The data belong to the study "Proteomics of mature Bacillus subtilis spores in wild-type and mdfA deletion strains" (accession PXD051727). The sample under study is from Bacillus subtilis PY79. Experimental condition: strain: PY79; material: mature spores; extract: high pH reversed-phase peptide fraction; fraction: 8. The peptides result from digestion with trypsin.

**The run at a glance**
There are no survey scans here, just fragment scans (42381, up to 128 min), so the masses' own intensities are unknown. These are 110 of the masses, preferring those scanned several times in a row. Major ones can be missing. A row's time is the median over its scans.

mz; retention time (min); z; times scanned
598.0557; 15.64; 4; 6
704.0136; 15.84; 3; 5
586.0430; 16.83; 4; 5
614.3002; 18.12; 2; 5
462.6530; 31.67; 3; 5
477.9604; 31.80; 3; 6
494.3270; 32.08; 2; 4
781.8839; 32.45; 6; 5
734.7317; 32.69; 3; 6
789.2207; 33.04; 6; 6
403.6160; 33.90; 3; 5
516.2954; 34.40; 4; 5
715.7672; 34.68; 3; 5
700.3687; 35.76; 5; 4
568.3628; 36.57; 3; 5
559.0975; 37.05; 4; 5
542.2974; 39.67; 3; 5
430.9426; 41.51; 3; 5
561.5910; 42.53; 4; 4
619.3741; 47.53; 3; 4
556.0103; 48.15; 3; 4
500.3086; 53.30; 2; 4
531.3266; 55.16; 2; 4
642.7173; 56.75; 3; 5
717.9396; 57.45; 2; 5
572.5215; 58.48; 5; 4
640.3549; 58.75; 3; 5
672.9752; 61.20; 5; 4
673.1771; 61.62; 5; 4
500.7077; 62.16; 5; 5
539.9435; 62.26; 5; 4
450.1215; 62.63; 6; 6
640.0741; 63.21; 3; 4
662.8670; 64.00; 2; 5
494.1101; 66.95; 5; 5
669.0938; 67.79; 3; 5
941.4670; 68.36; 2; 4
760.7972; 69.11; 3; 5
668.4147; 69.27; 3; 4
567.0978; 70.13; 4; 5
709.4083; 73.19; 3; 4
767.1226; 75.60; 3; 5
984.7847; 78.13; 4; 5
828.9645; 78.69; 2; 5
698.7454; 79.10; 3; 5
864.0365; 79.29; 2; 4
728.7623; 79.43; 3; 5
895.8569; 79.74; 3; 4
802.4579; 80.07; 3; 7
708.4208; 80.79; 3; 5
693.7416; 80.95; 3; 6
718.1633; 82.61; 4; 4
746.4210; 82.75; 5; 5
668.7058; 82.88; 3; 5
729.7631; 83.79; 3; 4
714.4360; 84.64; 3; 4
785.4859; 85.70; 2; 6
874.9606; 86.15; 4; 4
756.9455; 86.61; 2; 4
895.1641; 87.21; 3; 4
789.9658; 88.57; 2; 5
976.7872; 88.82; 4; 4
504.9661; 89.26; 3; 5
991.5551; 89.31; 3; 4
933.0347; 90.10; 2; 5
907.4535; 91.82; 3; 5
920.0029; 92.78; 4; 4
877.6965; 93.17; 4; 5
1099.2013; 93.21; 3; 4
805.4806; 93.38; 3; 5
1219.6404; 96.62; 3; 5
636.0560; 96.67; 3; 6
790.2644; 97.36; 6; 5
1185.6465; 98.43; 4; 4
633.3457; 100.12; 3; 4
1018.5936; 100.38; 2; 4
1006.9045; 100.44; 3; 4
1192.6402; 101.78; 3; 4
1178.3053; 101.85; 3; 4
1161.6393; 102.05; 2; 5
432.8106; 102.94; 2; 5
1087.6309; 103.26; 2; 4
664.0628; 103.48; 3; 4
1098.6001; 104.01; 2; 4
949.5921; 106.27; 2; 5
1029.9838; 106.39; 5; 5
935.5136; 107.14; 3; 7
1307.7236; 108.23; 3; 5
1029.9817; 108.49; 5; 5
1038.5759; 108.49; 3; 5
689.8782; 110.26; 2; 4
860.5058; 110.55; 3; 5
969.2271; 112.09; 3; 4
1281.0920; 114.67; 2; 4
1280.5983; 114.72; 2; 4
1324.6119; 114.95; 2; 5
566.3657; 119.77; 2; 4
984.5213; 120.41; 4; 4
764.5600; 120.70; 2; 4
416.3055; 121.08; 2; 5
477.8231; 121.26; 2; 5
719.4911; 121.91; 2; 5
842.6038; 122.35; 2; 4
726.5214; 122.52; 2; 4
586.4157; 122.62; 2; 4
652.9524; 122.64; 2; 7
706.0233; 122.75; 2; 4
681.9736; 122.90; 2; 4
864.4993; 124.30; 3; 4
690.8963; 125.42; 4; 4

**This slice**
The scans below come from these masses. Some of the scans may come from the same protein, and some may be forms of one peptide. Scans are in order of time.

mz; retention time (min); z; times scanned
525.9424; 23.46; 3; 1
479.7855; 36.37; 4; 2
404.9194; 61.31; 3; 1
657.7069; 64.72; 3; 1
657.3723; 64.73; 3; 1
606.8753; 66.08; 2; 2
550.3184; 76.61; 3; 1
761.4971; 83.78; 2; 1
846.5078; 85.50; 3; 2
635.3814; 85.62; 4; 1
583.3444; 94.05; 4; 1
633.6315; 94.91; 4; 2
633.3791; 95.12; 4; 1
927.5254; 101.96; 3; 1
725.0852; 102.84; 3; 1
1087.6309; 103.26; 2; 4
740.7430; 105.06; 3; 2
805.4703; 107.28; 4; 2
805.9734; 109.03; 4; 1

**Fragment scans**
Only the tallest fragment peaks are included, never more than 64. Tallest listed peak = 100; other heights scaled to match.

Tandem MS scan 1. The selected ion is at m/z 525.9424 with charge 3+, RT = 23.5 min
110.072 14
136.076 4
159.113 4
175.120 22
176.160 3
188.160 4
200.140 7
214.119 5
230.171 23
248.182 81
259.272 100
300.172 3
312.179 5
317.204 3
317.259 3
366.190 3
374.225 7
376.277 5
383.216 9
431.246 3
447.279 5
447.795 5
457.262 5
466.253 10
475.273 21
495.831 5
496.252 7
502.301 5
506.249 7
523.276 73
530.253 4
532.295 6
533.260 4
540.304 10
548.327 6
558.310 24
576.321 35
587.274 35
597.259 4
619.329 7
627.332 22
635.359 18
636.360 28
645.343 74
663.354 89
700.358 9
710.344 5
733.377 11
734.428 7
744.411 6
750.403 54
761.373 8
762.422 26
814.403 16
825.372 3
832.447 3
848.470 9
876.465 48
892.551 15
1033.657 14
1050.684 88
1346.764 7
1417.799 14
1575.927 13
Marked peaks: 175.120: y1+ +R; 312.179: y2+ +H; 383.216: y3+ +A; 530.253: y4+ +M[Oxidation]; 587.274: y5+ +G; 700.358: y6+ +I; 814.403: y7+ +N; 317.204: b1+ +[TMT6plex]-S; 374.225: b2+ +G; 475.273: b3+ +T; 576.321: b4+ +T; 663.354: b5+ +S; 762.422: b6+ +V; 876.465: b7+ +N; 366.190: y3-NH3+; 466.253: y4-CH4SO+; 523.276: y5-CH4SO+; 636.360: y6-CH4SO+; 750.403: y7-CH4SO+; 457.262: b3-H2O+; 558.310: b4-H2O+; 645.343: b5-H2O+; 744.411: b6-H2O+; 447.279: a3+; 548.327: a4+; 635.359: a5+; 734.428: a6+; 848.470: a7+; 110.072: immonium H; 230.171: intact tag
Assignment: [TMT6plex]-SGTTSVNIGM[Oxidation]AHR (high)

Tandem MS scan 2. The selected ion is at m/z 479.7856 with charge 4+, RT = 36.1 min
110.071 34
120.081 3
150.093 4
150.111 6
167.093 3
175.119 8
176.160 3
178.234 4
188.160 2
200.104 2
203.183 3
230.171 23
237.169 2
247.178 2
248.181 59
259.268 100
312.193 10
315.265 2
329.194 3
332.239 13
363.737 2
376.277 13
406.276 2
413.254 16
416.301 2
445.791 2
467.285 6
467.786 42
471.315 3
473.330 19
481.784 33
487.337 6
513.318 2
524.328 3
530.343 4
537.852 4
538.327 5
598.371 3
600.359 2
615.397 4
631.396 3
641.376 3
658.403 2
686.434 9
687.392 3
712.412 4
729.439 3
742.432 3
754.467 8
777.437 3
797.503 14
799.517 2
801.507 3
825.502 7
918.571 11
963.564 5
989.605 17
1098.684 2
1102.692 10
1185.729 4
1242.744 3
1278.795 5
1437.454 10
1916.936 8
Marked peaks: 376.277: y1+ +K[TMT6plex]; 473.330: y2+ +P; 237.169: y2++; 467.285: y6++; 658.403: y9++ +RP[Oxidation]L; 598.371: b8++; 230.171: intact tag
Assignment: [TMT6plex]-EEIRP[Oxidation]LVIM[Oxidation]TPK[TMT6plex] (very low)

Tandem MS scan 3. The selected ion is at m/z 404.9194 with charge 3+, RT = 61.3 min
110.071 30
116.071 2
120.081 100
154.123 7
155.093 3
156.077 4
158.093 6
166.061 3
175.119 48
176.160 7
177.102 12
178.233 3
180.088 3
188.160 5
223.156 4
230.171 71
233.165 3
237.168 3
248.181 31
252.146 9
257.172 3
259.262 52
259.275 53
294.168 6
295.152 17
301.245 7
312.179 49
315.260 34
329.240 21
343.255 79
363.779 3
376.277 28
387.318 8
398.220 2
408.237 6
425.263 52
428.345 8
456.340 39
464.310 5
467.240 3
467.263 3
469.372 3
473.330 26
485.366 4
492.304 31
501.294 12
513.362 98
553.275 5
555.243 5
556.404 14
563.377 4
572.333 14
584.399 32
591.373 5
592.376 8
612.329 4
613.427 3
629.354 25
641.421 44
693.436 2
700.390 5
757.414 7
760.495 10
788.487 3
Marked peaks: 175.119: y1+ +R; 312.179: y2+ +H; 425.263: y3+ +L; 572.333: y4+ +F; 629.354: y5+ +G; 700.390: y6+ +A; 757.414: y7+ +G; 343.255: b1+ +[TMT6plex]-L; 456.340: b2+ +L; 513.362: b3+ +G; 584.399: b4+ +A; 641.421: b5+ +G; 788.487: b6+ +F; 158.093: y1-NH3+; 294.168: y2-H2O+; 295.152: y2-NH3+; 408.237: y3-NH3+; 612.329: y5-NH3+; 315.260: a1+; 428.345: a2+; 485.366: a3+; 556.404: a4+; 613.427: a5+; 760.495: a6+; 398.220: int. FLH; 110.071: immonium H; 120.081: immonium F; 230.171: intact tag
Assignment: [TMT6plex]-LLGAGFLHR (high)

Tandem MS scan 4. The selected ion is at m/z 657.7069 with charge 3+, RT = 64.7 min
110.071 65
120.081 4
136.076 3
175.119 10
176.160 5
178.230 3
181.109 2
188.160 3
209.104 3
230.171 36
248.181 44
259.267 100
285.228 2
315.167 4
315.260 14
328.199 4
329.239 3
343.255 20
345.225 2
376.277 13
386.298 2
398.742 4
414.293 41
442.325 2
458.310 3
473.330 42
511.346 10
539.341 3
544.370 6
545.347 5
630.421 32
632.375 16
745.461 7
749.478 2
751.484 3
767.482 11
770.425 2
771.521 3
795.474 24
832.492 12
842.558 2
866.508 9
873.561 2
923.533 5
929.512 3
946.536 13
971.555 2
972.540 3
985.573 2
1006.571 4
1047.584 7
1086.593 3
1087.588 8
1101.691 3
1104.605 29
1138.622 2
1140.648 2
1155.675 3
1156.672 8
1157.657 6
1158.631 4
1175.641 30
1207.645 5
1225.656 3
Marked peaks: 175.119: y1+ +R; 345.225: y3+ +GL; 458.310: y4+ +I; 545.347: y5+ +S; 632.375: y6+ +S; 745.461: y7+ +I; 832.492: y8+ +S; 946.536: y9+ +N; 1047.584: y10+ +T; 1104.605: y11+ +G; 1175.641: y12+ +A; 343.255: b1+ +[TMT6plex]-I; 414.293: b2+ +A; 511.346: b3+ +P; 795.474: b5+ +FH; 866.508: b6+ +A; 923.533: b7+ +G; 1138.622: b9+ +TN; 1225.656: b10+ +S; 328.199: y3-NH3+; 929.512: y9-NH3+; 1086.593: y11-H2O+; 1087.588: y11-NH3+; 1006.571: b8-H2O+; 1207.645: b10-H2O+; 315.260: a1+; 386.298: a2+; 767.482: a5+; 181.109: int. HA-CO; 209.104: int. HA; 315.167: int. NSI; 110.071: immonium H; 120.081: immonium F; 230.171: intact tag
Assignment: [TMT6plex]-IAPFHAGTNSISSIGLR with an M+1 precursor (high)

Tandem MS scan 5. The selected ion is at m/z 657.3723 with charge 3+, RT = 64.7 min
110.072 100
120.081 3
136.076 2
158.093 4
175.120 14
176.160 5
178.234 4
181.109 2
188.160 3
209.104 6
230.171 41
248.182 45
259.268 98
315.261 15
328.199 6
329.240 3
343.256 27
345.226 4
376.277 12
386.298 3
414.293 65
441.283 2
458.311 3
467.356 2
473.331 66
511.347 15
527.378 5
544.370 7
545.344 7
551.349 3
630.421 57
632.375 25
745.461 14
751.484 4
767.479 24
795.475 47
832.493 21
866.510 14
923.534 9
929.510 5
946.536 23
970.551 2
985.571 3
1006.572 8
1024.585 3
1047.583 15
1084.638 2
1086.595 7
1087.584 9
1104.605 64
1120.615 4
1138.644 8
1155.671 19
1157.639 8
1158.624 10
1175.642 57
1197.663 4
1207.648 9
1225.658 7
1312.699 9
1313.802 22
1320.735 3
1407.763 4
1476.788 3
Marked peaks: 175.120: y1+ +R; 345.226: y3+ +GL; 458.311: y4+ +I; 545.344: y5+ +S; 632.375: y6+ +S; 745.461: y7+ +I; 832.493: y8+ +S; 946.536: y9+ +N; 1047.583: y10+ +T; 1104.605: y11+ +G; 1175.642: y12+ +A; 1312.699: y13+ +H; 343.256: b1+ +[TMT6plex]-I; 414.293: b2+ +A; 511.347: b3+ +P; 795.475: b5+ +FH; 866.510: b6+ +A; 923.534: b7+ +G; 1024.585: b8+ +T; 1225.658: b10+ +NS; 158.093: y1-NH3+; 328.199: y3-NH3+; 441.283: y4-NH3+; 929.510: y9-NH3+; 1086.595: y11-H2O+; 1087.584: y11-NH3+; 1157.639: y12-H2O+; 1158.624: y12-NH3+; 1006.572: b8-H2O+; 1120.615: b9-H2O+; 1207.648: b10-H2O+; 1320.735: b11-H2O+; 1407.763: b12-H2O+; 315.261: a1+; 386.298: a2+; 767.479: a5+; 1197.663: a10+; 181.109: int. HA-CO; 209.104: int. HA; 110.072: immonium H; 120.081: immonium F; 230.171: intact tag
Assignment: [TMT6plex]-IAPFHAGTNSISSIGLR (high)

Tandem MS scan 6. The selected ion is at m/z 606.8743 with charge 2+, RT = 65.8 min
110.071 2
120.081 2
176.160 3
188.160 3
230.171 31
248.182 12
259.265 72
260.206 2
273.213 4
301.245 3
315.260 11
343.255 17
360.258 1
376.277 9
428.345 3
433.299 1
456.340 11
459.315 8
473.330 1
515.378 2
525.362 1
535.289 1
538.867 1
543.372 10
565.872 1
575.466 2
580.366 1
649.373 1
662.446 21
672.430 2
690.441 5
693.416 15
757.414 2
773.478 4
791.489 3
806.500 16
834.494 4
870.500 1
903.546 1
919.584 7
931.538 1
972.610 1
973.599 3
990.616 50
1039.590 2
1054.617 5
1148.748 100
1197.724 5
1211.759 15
The same neutral mass as scan 3, in a different charge state, but 4 min later. Recurring here: that scan's b1+, b2+ and y7+.
Marked peaks: 757.414: y7+; 870.500: y8+ +L; 343.255: b1+ +[TMT6plex]-L; 456.340: b2+ +L; 315.260: a1+; 428.345: a2+; 110.071: immonium H; 120.081: immonium F; 230.171: intact tag
Assignment: [TMT6plex]-LLGAGFLHR (fairly high)

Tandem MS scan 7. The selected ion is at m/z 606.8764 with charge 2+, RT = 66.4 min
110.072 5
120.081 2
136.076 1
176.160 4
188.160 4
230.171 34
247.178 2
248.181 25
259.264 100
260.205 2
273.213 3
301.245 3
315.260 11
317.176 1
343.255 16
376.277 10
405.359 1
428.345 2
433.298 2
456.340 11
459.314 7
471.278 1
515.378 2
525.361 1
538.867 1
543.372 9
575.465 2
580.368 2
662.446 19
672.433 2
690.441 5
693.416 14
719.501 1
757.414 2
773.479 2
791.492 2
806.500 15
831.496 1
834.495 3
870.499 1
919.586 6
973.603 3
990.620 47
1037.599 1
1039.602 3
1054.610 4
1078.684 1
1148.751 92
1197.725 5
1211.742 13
Same neutral mass as scan 3, in a different charge state, but 5 min later. Recurring here: scan 3's b1+, b2+ and y7+.
Marked peaks: 757.414: y7+; 870.499: y8+ +L; 343.255: b1+ +[TMT6plex]-L; 456.340: b2+ +L; 315.260: a1+; 428.345: a2+; 110.072: immonium H; 120.081: immonium F; 230.171: intact tag
Assignment: [TMT6plex]-LLGAGFLHR (fairly high)

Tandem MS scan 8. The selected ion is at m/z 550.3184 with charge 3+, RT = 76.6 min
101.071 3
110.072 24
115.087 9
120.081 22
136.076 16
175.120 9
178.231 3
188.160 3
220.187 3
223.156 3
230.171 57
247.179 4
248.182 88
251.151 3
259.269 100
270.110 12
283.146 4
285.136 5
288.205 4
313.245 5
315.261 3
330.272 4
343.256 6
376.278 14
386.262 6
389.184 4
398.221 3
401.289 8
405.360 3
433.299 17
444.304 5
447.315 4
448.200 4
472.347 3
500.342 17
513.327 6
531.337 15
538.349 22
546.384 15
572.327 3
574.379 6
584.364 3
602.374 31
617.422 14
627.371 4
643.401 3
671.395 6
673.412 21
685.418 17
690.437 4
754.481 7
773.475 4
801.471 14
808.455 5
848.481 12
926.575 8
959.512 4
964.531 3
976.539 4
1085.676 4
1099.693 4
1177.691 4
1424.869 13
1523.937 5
Marked peaks: 175.120: y1+ +R; 288.205: y2+ +L; 401.289: y3+ +I; 538.349: y4+ +H; 685.418: y5+ +F; 848.481: y6+ +Y; 976.539: y7+ +Q; 343.256: b1+ +[TMT6plex]-L; 444.304: b2+ +T; 531.337: b3+ +S; 602.374: b4+ +A; 673.412: b5+ +A; 801.471: b6+ +Q; 964.531: b7+ +Y; 959.512: y7-NH3+; 513.327: b3-H2O+; 584.364: b4-H2O+; 315.261: a1+; 574.379: a4+; 773.475: a6+; 398.221: int. FHI; 448.200: int. YFH; 101.071: immonium Q; 110.072: immonium H; 120.081: immonium F; 136.076: immonium Y; 230.171: intact tag
Assignment: [TMT6plex]-LTSAAQYFHILR (high)

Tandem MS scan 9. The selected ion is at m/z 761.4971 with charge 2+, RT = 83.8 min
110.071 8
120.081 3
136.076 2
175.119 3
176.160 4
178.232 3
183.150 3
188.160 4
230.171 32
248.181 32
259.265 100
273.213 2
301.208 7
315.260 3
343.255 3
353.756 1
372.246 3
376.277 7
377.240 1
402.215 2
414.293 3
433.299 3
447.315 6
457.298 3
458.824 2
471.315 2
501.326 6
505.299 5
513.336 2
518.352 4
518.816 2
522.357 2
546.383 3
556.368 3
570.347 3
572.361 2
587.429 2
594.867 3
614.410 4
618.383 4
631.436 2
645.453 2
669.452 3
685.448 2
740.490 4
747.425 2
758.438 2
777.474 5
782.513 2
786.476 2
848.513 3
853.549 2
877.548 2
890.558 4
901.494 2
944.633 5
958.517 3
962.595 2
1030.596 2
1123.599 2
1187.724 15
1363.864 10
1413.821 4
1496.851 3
Marked peaks: 376.277: y1+ +K[TMT6plex]; 433.299: y2+ +G; 546.383: y3+ +L; 645.453: y4+ +V; 782.513: y5+ +H; 853.549: y6+ +A; 343.255: b1+ +[TMT6plex]-L; 457.298: b2+ +N; 556.368: b3+ +V; 669.452: b4+ +L; 740.490: b5+ +A; 877.548: b6+ +H; 315.260: a1+; 110.071: immonium H; 230.171: intact tag
Assignment: [TMT6plex]-LNVLAHVLGK[TMT6plex] (fairly high)

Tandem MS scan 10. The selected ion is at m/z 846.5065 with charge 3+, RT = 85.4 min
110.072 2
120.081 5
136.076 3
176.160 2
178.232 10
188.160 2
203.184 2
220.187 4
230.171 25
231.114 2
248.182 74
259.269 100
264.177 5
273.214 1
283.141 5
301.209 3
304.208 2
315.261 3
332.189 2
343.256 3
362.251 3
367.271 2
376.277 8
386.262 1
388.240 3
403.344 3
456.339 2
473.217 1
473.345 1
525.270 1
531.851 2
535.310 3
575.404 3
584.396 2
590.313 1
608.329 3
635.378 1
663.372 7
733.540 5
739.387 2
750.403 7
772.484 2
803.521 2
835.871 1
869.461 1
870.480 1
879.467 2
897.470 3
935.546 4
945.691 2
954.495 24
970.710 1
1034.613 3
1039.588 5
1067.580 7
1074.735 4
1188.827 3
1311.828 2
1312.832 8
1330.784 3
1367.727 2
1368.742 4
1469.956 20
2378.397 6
Marked peaks: 376.277: y1+ +K[TMT6plex]; 733.540: y2+ +K[TMT6plex]; 367.271: y2++; 945.691: y4+ +VI; 473.345: y4++; 1074.735: y5+ +E; 1469.956: y9+; 301.209: b1+ +[TMT6plex]-A; 388.240: b2+ +S; 535.310: b3+ +F; 663.372: b4+ +Q; 750.403: b5+ +S; 897.470: b6+ +F; 954.495: b7+ +G; 1067.580: b8+ +I; 879.467: b6-H2O+; 273.214: a1+; 635.378: a4+; 1039.588: a8+; 283.141: int. PGQ; 525.270: int. PGQLE; 120.081: immonium F; 230.171: intact tag
Assignment: [TMT6plex]-ASFQSFGIPGQLEVIK[TMT6plex]K[TMT6plex] with an M+1 precursor (high)

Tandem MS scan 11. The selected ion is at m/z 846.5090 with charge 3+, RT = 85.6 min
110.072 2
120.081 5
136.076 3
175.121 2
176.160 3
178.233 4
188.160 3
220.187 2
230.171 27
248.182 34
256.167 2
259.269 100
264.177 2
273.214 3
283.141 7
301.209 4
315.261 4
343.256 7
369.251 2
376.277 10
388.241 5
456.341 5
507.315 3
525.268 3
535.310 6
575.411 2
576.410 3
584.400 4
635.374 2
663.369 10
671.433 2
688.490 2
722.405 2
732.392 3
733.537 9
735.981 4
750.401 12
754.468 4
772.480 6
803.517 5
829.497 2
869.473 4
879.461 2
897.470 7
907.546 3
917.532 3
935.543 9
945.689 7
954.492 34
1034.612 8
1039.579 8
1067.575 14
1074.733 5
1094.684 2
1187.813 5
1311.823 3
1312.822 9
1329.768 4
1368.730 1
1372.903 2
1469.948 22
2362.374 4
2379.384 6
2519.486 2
Marked peaks: 376.277: y1+ +K[TMT6plex]; 733.537: y2+ +K[TMT6plex]; 945.689: y4+ +VI; 1074.733: y5+ +E; 1187.813: y6+ +L; 1372.903: y8+ +GQ; 1469.948: y9+ +P; 301.209: b1+ +[TMT6plex]-A; 388.241: b2+ +S; 535.310: b3+ +F; 663.369: b4+ +Q; 750.401: b5+ +S; 897.470: b6+ +F; 954.492: b7+ +G; 1067.575: b8+ +I; 732.392: b5-H2O+; 879.461: b6-H2O+; 273.214: a1+; 507.315: a3+; 635.374: a4+; 722.405: a5+; 869.473: a6+; 1039.579: a8+; 283.141: int. PGQ; 525.268: int. PGQLE; 120.081: immonium F; 230.171: intact tag
Assignment: [TMT6plex]-ASFQSFGIPGQLEVIK[TMT6plex]K[TMT6plex] with an M+1 precursor (high)

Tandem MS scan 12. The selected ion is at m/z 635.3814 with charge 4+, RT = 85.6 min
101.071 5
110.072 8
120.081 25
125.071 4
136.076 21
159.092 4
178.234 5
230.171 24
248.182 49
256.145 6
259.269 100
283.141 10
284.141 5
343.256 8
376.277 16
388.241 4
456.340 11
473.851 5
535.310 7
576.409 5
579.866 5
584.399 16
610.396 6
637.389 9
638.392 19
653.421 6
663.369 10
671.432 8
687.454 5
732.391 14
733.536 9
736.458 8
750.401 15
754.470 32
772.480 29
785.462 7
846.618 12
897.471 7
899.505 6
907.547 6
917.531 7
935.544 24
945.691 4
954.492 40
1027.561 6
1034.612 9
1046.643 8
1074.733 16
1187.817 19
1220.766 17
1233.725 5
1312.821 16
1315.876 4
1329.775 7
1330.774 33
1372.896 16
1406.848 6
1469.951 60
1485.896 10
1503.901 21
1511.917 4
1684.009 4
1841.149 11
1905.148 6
Marked peaks: 376.277: y1+ +K[TMT6plex]; 733.536: y2+ +K[TMT6plex]; 846.618: y3+ +I; 945.691: y4+ +V; 1074.733: y5+ +E; 1187.817: y6+ +L; 1315.876: y7+ +Q; 1372.896: y8+ +G; 1469.951: y9+ +P; 388.241: b2+ +[TMT6plex]-AS; 535.310: b3+ +F; 663.369: b4+ +Q; 750.401: b5+ +S; 897.471: b6+ +F; 954.492: b7+ +G; 732.391: b5-H2O+; 283.141: int. PGQ; 101.071: immonium Q; 120.081: immonium F; 230.171: intact tag
Assignment: [TMT6plex]-ASFQSFGIPGQLEVIK[TMT6plex]K[TMT6plex] with an M+2 precursor (high)

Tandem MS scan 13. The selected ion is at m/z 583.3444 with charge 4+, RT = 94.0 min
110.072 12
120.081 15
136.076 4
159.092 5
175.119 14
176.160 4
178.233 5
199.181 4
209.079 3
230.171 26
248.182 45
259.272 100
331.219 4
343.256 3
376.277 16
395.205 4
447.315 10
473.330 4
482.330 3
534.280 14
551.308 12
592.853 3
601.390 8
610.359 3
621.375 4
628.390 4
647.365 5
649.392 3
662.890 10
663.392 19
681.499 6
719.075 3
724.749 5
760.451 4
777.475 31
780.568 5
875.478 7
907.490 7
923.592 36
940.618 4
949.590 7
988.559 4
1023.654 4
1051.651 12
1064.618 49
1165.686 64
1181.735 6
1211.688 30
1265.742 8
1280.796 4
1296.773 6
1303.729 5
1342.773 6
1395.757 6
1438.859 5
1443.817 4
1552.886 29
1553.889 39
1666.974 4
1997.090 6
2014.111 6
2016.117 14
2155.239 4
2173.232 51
Marked peaks: 175.119: y1+ +R; 551.308: y4+ +GYR; 777.475: y6+ +LI; 1265.742: y10+; 331.219: b1+ +[TMT6plex]-T; 949.590: b4+ +FNK[TMT6plex]; 1064.618: b5+ +D; 1211.688: b6+ +F; 662.890: b7++ +L; 1552.886: b9+ +ID; 2155.239: b14+; 534.280: y4-NH3+; 647.365: y5-NH3+; 760.451: y6-NH3+; 875.478: y7-NH3+; 988.559: y8-NH3+; 120.081: immonium F; 136.076: immonium Y; 230.171: intact tag; 663.392: b7++ isotope; 1553.889: b9+ isotope
Assignment: [TMT6plex]-TFNK[TMT6plex]DFLIDLIGYRR with an M+1 precursor (high)

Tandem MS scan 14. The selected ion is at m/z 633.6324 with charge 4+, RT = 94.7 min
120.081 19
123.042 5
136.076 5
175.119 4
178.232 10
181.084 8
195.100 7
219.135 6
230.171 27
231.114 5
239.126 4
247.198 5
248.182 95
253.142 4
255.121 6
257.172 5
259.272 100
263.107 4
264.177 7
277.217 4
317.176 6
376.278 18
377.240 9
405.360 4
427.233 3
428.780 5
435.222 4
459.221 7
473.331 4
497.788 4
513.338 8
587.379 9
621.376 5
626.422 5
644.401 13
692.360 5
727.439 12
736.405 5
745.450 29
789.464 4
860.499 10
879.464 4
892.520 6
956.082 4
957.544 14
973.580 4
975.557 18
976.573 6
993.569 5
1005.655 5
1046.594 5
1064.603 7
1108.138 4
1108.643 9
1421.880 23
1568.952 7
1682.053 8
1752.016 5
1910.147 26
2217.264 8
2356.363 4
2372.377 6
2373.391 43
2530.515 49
Marked peaks: 175.119: y1+ +R; 621.376: y5+; 736.405: y6+ +D; 1421.880: b6+; 1568.952: b7+ +F; 1682.053: b8+ +L; 1910.147: b10+ +ID; 2530.515: prec+; 120.081: immonium F; 136.076: immonium Y; 230.171: intact tag
Assignment: [TMT6plex]-K[TMT6plex]TFNK[TMT6plex]DFLIDLIGYR with an M+1 precursor (medium)

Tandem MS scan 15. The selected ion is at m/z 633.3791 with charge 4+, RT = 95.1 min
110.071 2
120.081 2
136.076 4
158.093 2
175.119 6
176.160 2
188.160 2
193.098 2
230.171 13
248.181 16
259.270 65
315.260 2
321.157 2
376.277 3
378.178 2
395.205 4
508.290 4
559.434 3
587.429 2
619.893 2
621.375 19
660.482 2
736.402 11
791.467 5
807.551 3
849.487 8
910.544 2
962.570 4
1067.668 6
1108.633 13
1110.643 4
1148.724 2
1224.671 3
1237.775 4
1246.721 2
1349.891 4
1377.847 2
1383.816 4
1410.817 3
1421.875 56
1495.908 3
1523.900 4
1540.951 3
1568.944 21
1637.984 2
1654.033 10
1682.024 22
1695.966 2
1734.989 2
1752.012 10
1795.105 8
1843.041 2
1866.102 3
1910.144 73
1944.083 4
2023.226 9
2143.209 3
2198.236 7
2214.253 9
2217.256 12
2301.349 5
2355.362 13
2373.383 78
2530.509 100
Marked peaks: 175.119: y1+ +R; 395.205: y3+ +GY; 508.290: y4+ +I; 621.375: y5+ +L; 736.402: y6+ +D; 849.487: y7+ +I; 962.570: y8+ +L; 1224.671: y10+ +DF; 791.467: y11++ +K[TMT6plex]; 1695.966: y12+ +N; 1843.041: y13+ +F; 1944.083: y14+ +T; 587.429: b1+ +[TMT6plex]-K[TMT6plex]; 1421.875: b6+; 1568.944: b7+ +F; 1682.024: b8+ +L; 1795.105: b9+ +I; 1910.144: b10+ +D; 2023.226: b11+ +L; 158.093: y1-NH3+; 321.157: y2-NH3+; 378.178: y3-NH3+; 559.434: a1+; 660.482: a2+; 807.551: a3+; 1540.951: a7+; 1654.033: a8+; 2530.509: prec+; 120.081: immonium F; 136.076: immonium Y; 230.171: intact tag
Assignment: [TMT6plex]-K[TMT6plex]TFNK[TMT6plex]DFLIDLIGYR (high)

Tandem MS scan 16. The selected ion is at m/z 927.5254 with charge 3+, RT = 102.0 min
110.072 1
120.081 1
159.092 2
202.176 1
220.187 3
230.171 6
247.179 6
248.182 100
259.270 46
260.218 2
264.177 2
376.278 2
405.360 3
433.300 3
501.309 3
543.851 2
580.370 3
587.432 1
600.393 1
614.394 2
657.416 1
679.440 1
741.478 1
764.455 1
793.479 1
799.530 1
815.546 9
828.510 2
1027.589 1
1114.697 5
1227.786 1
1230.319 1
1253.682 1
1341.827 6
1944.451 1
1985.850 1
Marked peaks: 376.278: y1+ +K[TMT6plex]; 433.300: y2+ +G; 580.370: y3+ +F; 679.440: y4+ +V; 793.479: y5+ +N; 1027.589: y7+ +SF; 1253.682: y9+ +PE; 587.432: b1+ +[TMT6plex]-K[TMT6plex]; 815.546: b3+ +LN[Deamidated]; 501.309: b5++ +GE; 1114.697: b6+ +L; 1227.786: b7+ +I; 614.394: b7++; 1341.827: b8+ +N; 764.455: b9++ +W; 120.081: immonium F; 159.092: immonium W; 230.171: intact tag
Assignment: [TMT6plex]-K[TMT6plex]LN[Deamidated]GELINWPESFNVFGK[TMT6plex] (high)

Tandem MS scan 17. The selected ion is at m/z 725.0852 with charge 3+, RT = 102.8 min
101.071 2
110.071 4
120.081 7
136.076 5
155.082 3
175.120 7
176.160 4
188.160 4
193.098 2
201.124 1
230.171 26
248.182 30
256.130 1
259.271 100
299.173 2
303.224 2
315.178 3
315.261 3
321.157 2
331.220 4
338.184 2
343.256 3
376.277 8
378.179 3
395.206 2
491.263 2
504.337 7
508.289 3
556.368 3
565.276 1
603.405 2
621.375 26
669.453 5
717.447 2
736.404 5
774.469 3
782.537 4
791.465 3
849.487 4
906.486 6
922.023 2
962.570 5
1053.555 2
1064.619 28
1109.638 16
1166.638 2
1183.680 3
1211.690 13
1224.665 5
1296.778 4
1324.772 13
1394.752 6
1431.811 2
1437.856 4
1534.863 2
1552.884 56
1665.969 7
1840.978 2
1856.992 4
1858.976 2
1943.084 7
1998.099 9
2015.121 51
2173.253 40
Against scan 15, the neutral mass is about 357.25 Da lighter. Shared peaks include scan 15's y3+, y4+, y5+, y6+, y7+, y8+, y10+ and y11++. Moved by the same mass: that scan's b6+ to 1064.619 (b5+ here), b7+ to 1211.690 (b6+ here), b8+ to 1324.772 (b7+ here), b9+ to 1437.856 (b8+ here), b10+ to 1552.884 (b9+ here).
Marked peaks: 175.120: y1+ +R; 338.184: y2+ +Y; 395.206: y3+ +G; 508.289: y4+ +I; 621.375: y5+ +L; 736.404: y6+ +D; 849.487: y7+ +I; 962.570: y8+ +L; 1109.638: y9+ +F; 1224.665: y10+ +D; 791.465: y11++ +K[TMT6plex]; 922.023: y13++ +FN; 331.220: b1+ +[TMT6plex]-T; 1064.619: b5+; 1211.690: b6+ +F; 1324.772: b7+ +L; 1437.856: b8+ +I; 1552.884: b9+ +D; 1665.969: b10+ +L; 321.157: y2-NH3+; 378.179: y3-NH3+; 491.263: y4-NH3+; 1534.863: b9-H2O+; 303.224: a1+; 1296.778: a7+; 2173.253: prec+; 120.081: immonium F; 136.076: immonium Y; 230.171: intact tag
Assignment: [TMT6plex]-TFNK[TMT6plex]DFLIDLIGYR (high)

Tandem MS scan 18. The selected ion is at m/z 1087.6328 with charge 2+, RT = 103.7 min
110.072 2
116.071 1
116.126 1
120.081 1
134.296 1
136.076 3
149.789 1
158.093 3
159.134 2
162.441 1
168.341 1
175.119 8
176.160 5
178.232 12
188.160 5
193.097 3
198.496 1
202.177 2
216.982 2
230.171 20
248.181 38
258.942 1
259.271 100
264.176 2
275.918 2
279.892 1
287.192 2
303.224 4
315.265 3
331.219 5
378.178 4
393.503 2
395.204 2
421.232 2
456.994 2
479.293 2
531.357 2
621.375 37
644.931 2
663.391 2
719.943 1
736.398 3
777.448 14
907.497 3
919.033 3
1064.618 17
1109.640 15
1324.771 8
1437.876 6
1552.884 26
Marked peaks: 175.119: y1+ +R; 395.204: y3+ +GY; 621.375: y5+ +LI; 736.398: y6+ +D; 1109.640: y9+ +FLI; 331.219: b1+ +[TMT6plex]-T; 1064.618: b5+; 1324.771: b7+ +FL; 1552.884: b9+ +ID; 158.093: y1-NH3+; 378.178: y3-NH3+; 303.224: a1+; 120.081: immonium F; 136.076: immonium Y; 230.171: intact tag
Assignment: [TMT6plex]-TFNK[TMT6plex]DFLIDLIGYR with an M+1 precursor (high)

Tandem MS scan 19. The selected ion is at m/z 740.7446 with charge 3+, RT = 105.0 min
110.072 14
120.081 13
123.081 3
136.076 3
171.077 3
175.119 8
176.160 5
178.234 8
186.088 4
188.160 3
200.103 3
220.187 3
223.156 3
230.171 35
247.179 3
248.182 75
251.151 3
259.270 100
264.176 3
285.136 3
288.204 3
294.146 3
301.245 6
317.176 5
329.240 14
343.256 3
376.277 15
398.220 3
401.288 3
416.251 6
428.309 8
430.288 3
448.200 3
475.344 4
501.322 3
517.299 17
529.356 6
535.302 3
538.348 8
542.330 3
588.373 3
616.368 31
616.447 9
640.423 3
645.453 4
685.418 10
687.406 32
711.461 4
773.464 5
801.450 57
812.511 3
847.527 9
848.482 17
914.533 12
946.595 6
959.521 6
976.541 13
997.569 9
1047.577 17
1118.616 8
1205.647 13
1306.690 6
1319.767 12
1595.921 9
Relative to scan 8, the neutral mass is about 571.28 Da heavier. Recurring here: scan 8's y1+, y2+, y3+, y4+, y5+, y6+ and y7+. Shifted by that mass: that scan's b1+ to 914.533 (b6+ here).
Marked peaks: 175.119: y1+ +R; 288.204: y2+ +L; 401.288: y3+ +I; 538.348: y4+ +H; 685.418: y5+ +F; 848.482: y6+ +Y; 976.541: y7+ +Q; 1047.577: y8+ +A; 1118.616: y9+ +A; 1205.647: y10+ +S; 1306.690: y11+ +T; 416.251: b1+ +[TMT6plex]-W; 517.299: b2+ +T; 616.368: b3+ +V; 687.406: b4+ +A; 801.450: b5+ +N; 914.533: b6+ +L; 959.521: y7-NH3+; 997.569: b7-H2O+; 588.373: a3+; 186.088: int. AN; 200.103: int. AQ; 223.156: int. HI-CO; 251.151: int. HI; 285.136: int. FH; 398.220: int. FHI; 448.200: int. YFH; 110.072: immonium H; 120.081: immonium F; 136.076: immonium Y; 230.171: intact tag
Assignment: [TMT6plex]-WTVANLTSAAQYFHILR (high)

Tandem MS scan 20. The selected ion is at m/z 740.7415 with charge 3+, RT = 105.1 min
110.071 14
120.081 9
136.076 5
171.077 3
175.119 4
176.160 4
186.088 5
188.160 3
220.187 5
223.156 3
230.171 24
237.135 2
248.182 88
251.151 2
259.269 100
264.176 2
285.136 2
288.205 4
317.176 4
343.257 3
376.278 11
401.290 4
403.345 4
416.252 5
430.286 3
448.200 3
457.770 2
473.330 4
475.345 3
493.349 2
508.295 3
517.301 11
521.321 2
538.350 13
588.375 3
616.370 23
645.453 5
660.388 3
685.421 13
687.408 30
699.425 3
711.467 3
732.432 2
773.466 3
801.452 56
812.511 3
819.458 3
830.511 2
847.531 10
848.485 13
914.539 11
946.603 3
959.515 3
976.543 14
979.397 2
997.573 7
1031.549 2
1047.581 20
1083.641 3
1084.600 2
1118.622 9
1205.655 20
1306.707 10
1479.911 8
The same precursor as scan 19 and at about the same time. The peaks in common include scan 19's y4+, y5+, y6+, y7+, y8+, y9+, y10+ and y11+.
Marked peaks: 175.119: y1+ +R; 288.205: y2+ +L; 401.290: y3+ +I; 538.350: y4+ +H; 685.421: y5+ +F; 848.485: y6+ +Y; 976.543: y7+ +Q; 1047.581: y8+ +A; 1118.622: y9+ +A; 1205.655: y10+ +S; 1306.707: y11+ +T; 416.252: b1+ +[TMT6plex]-W; 517.301: b2+ +T; 616.370: b3+ +V; 687.408: b4+ +A; 801.452: b5+ +N; 914.539: b6+ +L; 521.321: y4-NH3+; 959.515: y7-NH3+; 997.573: b7-H2O+; 1084.600: b8-H2O+; 588.375: a3+; 186.088: int. AN; 223.156: int. HI-CO; 251.151: int. HI; 285.136: int. FH; 448.200: int. YFH; 110.071: immonium H; 120.081: immonium F; 136.076: immonium Y; 230.171: intact tag
Assignment: [TMT6plex]-WTVANLTSAAQYFHILR (high)

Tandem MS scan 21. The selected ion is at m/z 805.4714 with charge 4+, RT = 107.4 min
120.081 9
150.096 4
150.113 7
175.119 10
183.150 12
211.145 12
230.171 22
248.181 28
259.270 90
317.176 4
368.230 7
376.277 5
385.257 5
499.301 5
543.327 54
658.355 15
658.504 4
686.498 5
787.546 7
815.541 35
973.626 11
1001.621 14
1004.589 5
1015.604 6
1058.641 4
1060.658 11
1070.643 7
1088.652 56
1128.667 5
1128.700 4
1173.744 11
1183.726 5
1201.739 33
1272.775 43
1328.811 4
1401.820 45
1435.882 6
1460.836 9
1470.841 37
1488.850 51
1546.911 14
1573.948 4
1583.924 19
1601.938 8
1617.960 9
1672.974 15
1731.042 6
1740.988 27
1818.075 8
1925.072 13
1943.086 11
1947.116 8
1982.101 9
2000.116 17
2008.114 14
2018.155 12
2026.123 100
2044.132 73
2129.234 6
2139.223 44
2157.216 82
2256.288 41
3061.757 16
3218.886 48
Marked peaks: 175.119: y1+ +R; 385.257: y3+ +PI; 543.327: y5+ +GT; 658.355: y6+ +D; 1015.604: y7+ +K[TMT6plex]; 1128.700: y8+ +L; 1328.811: y10+ +SI; 1546.911: y12+ +FA; 1617.960: y13+ +A; 1731.042: y14+ +L; 1818.075: y15+ +S; 1947.116: y16+ +E; 2018.155: y17+ +A; 686.498: b2+ +[TMT6plex]-K[TMT6plex]V; 815.541: b3+ +E; 1001.621: b4+ +W; 1088.652: b5+ +S; 1201.739: b6+ +L; 1272.775: b7+ +A; 1401.820: b8+ +E; 1488.850: b9+ +S; 1601.938: b10+ +L; 1672.974: b11+ +A; 368.230: y3-NH3+; 499.301: y7-H2O++; 1070.643: b5-H2O+; 1183.726: b6-H2O+; 1470.841: b9-H2O+; 1583.924: b10-H2O+; 658.504: a2+; 787.546: a3+; 973.626: a4+; 1060.658: a5+; 1173.744: a6+; 1573.948: a10+; 3218.886: prec+; 183.150: int. PI-CO; 211.145: int. PI; 120.081: immonium F; 230.171: intact tag
Assignment: [TMT6plex]-K[TMT6plex]VEWSLAESLAFASILK[TMT6plex]DGTPIR (high)

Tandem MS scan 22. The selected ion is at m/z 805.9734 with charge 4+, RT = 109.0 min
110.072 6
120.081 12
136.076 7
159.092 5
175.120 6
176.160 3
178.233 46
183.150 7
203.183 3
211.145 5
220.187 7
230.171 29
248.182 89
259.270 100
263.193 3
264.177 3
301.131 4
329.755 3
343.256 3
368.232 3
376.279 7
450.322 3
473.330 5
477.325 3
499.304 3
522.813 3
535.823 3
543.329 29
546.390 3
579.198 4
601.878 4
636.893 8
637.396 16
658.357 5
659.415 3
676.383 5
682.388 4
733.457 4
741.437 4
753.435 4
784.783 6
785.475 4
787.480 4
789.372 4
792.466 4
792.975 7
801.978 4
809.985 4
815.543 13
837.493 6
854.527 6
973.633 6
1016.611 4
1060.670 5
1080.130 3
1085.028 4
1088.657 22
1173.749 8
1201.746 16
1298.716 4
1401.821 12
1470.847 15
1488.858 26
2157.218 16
Marked peaks: 175.120: y1+ +R; 543.329: y5+; 658.357: y6+ +D; 815.543: b3+ +[TMT6plex]-K[TMT6plex]VE; 1088.657: b5+ +WS; 1201.746: b6+ +L; 636.893: b7++ +A; 1401.821: b8+ +E; 1488.858: b9+ +S; 854.527: b17+++; 368.232: y3-NH3+; 499.304: y7-H2O++; 535.823: b5-H2O++; 1470.847: b9-H2O+; 792.466: b10-H2O++; 1060.670: a5+; 1173.749: a6+; 120.081: immonium F; 159.092: immonium W; 230.171: intact tag; 637.396: b7++ isotope
Assignment: [TMT6plex]-K[TMT6plex]VEWSLAESLAFASILK[TMT6plex]DGTPIR with an M+2 precursor (fairly high)

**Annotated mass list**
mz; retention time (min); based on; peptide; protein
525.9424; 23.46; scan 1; [TMT6plex]-SGTTSVNIGM[Oxidation]AHR; odhA
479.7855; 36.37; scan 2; [TMT6plex]-EEIRP[Oxidation]LVIM[Oxidation]TPK[TMT6plex] (only a guess); odhA, if the peptide is right
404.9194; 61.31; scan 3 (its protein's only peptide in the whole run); [TMT6plex]-LLGAGFLHR; yhjH (rests on one peptide)
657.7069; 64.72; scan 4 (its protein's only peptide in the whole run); [TMT6plex]-IAPFHAGTNSISSIGLR with an M+1 precursor; mhqA (rests on one peptide)
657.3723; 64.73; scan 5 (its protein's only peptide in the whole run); [TMT6plex]-IAPFHAGTNSISSIGLR; mhqA (rests on one peptide)
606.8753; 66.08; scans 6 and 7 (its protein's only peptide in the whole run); [TMT6plex]-LLGAGFLHR; yhjH (rests on one peptide)
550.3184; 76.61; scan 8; [TMT6plex]-LTSAAQYFHILR; odhA
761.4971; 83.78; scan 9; [TMT6plex]-LNVLAHVLGK[TMT6plex]; odhA
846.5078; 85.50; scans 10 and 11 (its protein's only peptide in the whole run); [TMT6plex]-ASFQSFGIPGQLEVIK[TMT6plex]K[TMT6plex] with an M+1 precursor; pfyP (rests on one peptide)
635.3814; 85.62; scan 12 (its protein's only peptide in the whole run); [TMT6plex]-ASFQSFGIPGQLEVIK[TMT6plex]K[TMT6plex] with an M+2 precursor; pfyP (rests on one peptide)
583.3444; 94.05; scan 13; [TMT6plex]-TFNK[TMT6plex]DFLIDLIGYRR with an M+1 precursor; odhA
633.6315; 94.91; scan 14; [TMT6plex]-K[TMT6plex]TFNK[TMT6plex]DFLIDLIGYR with an M+1 precursor (uncertain); odhA, if the peptide is right
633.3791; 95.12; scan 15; [TMT6plex]-K[TMT6plex]TFNK[TMT6plex]DFLIDLIGYR; odhA
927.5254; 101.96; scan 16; [TMT6plex]-K[TMT6plex]LN[Deamidated]GELINWPESFNVFGK[TMT6plex]; odhA
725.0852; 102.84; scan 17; [TMT6plex]-TFNK[TMT6plex]DFLIDLIGYR; odhA
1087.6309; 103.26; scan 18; [TMT6plex]-TFNK[TMT6plex]DFLIDLIGYR with an M+1 precursor; odhA
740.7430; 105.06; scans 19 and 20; [TMT6plex]-WTVANLTSAAQYFHILR; odhA
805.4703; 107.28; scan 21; [TMT6plex]-K[TMT6plex]VEWSLAESLAFASILK[TMT6plex]DGTPIR; odhA
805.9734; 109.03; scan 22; [TMT6plex]-K[TMT6plex]VEWSLAESLAFASILK[TMT6plex]DGTPIR with an M+2 precursor; odhA

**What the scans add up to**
- Scans 1, 8, 9, 13, 15, 16, 17, 18, 19, 20, 21 and 22: 9 peptides of 2-oxoglutarate dehydrogenase E1 component (odhA, P23129). These scans cover residues 237-249, 252-261, 447-462, 560-577, 594-616 and 750-766 of its 944 residues. Scans 2 and 14 may belong here too.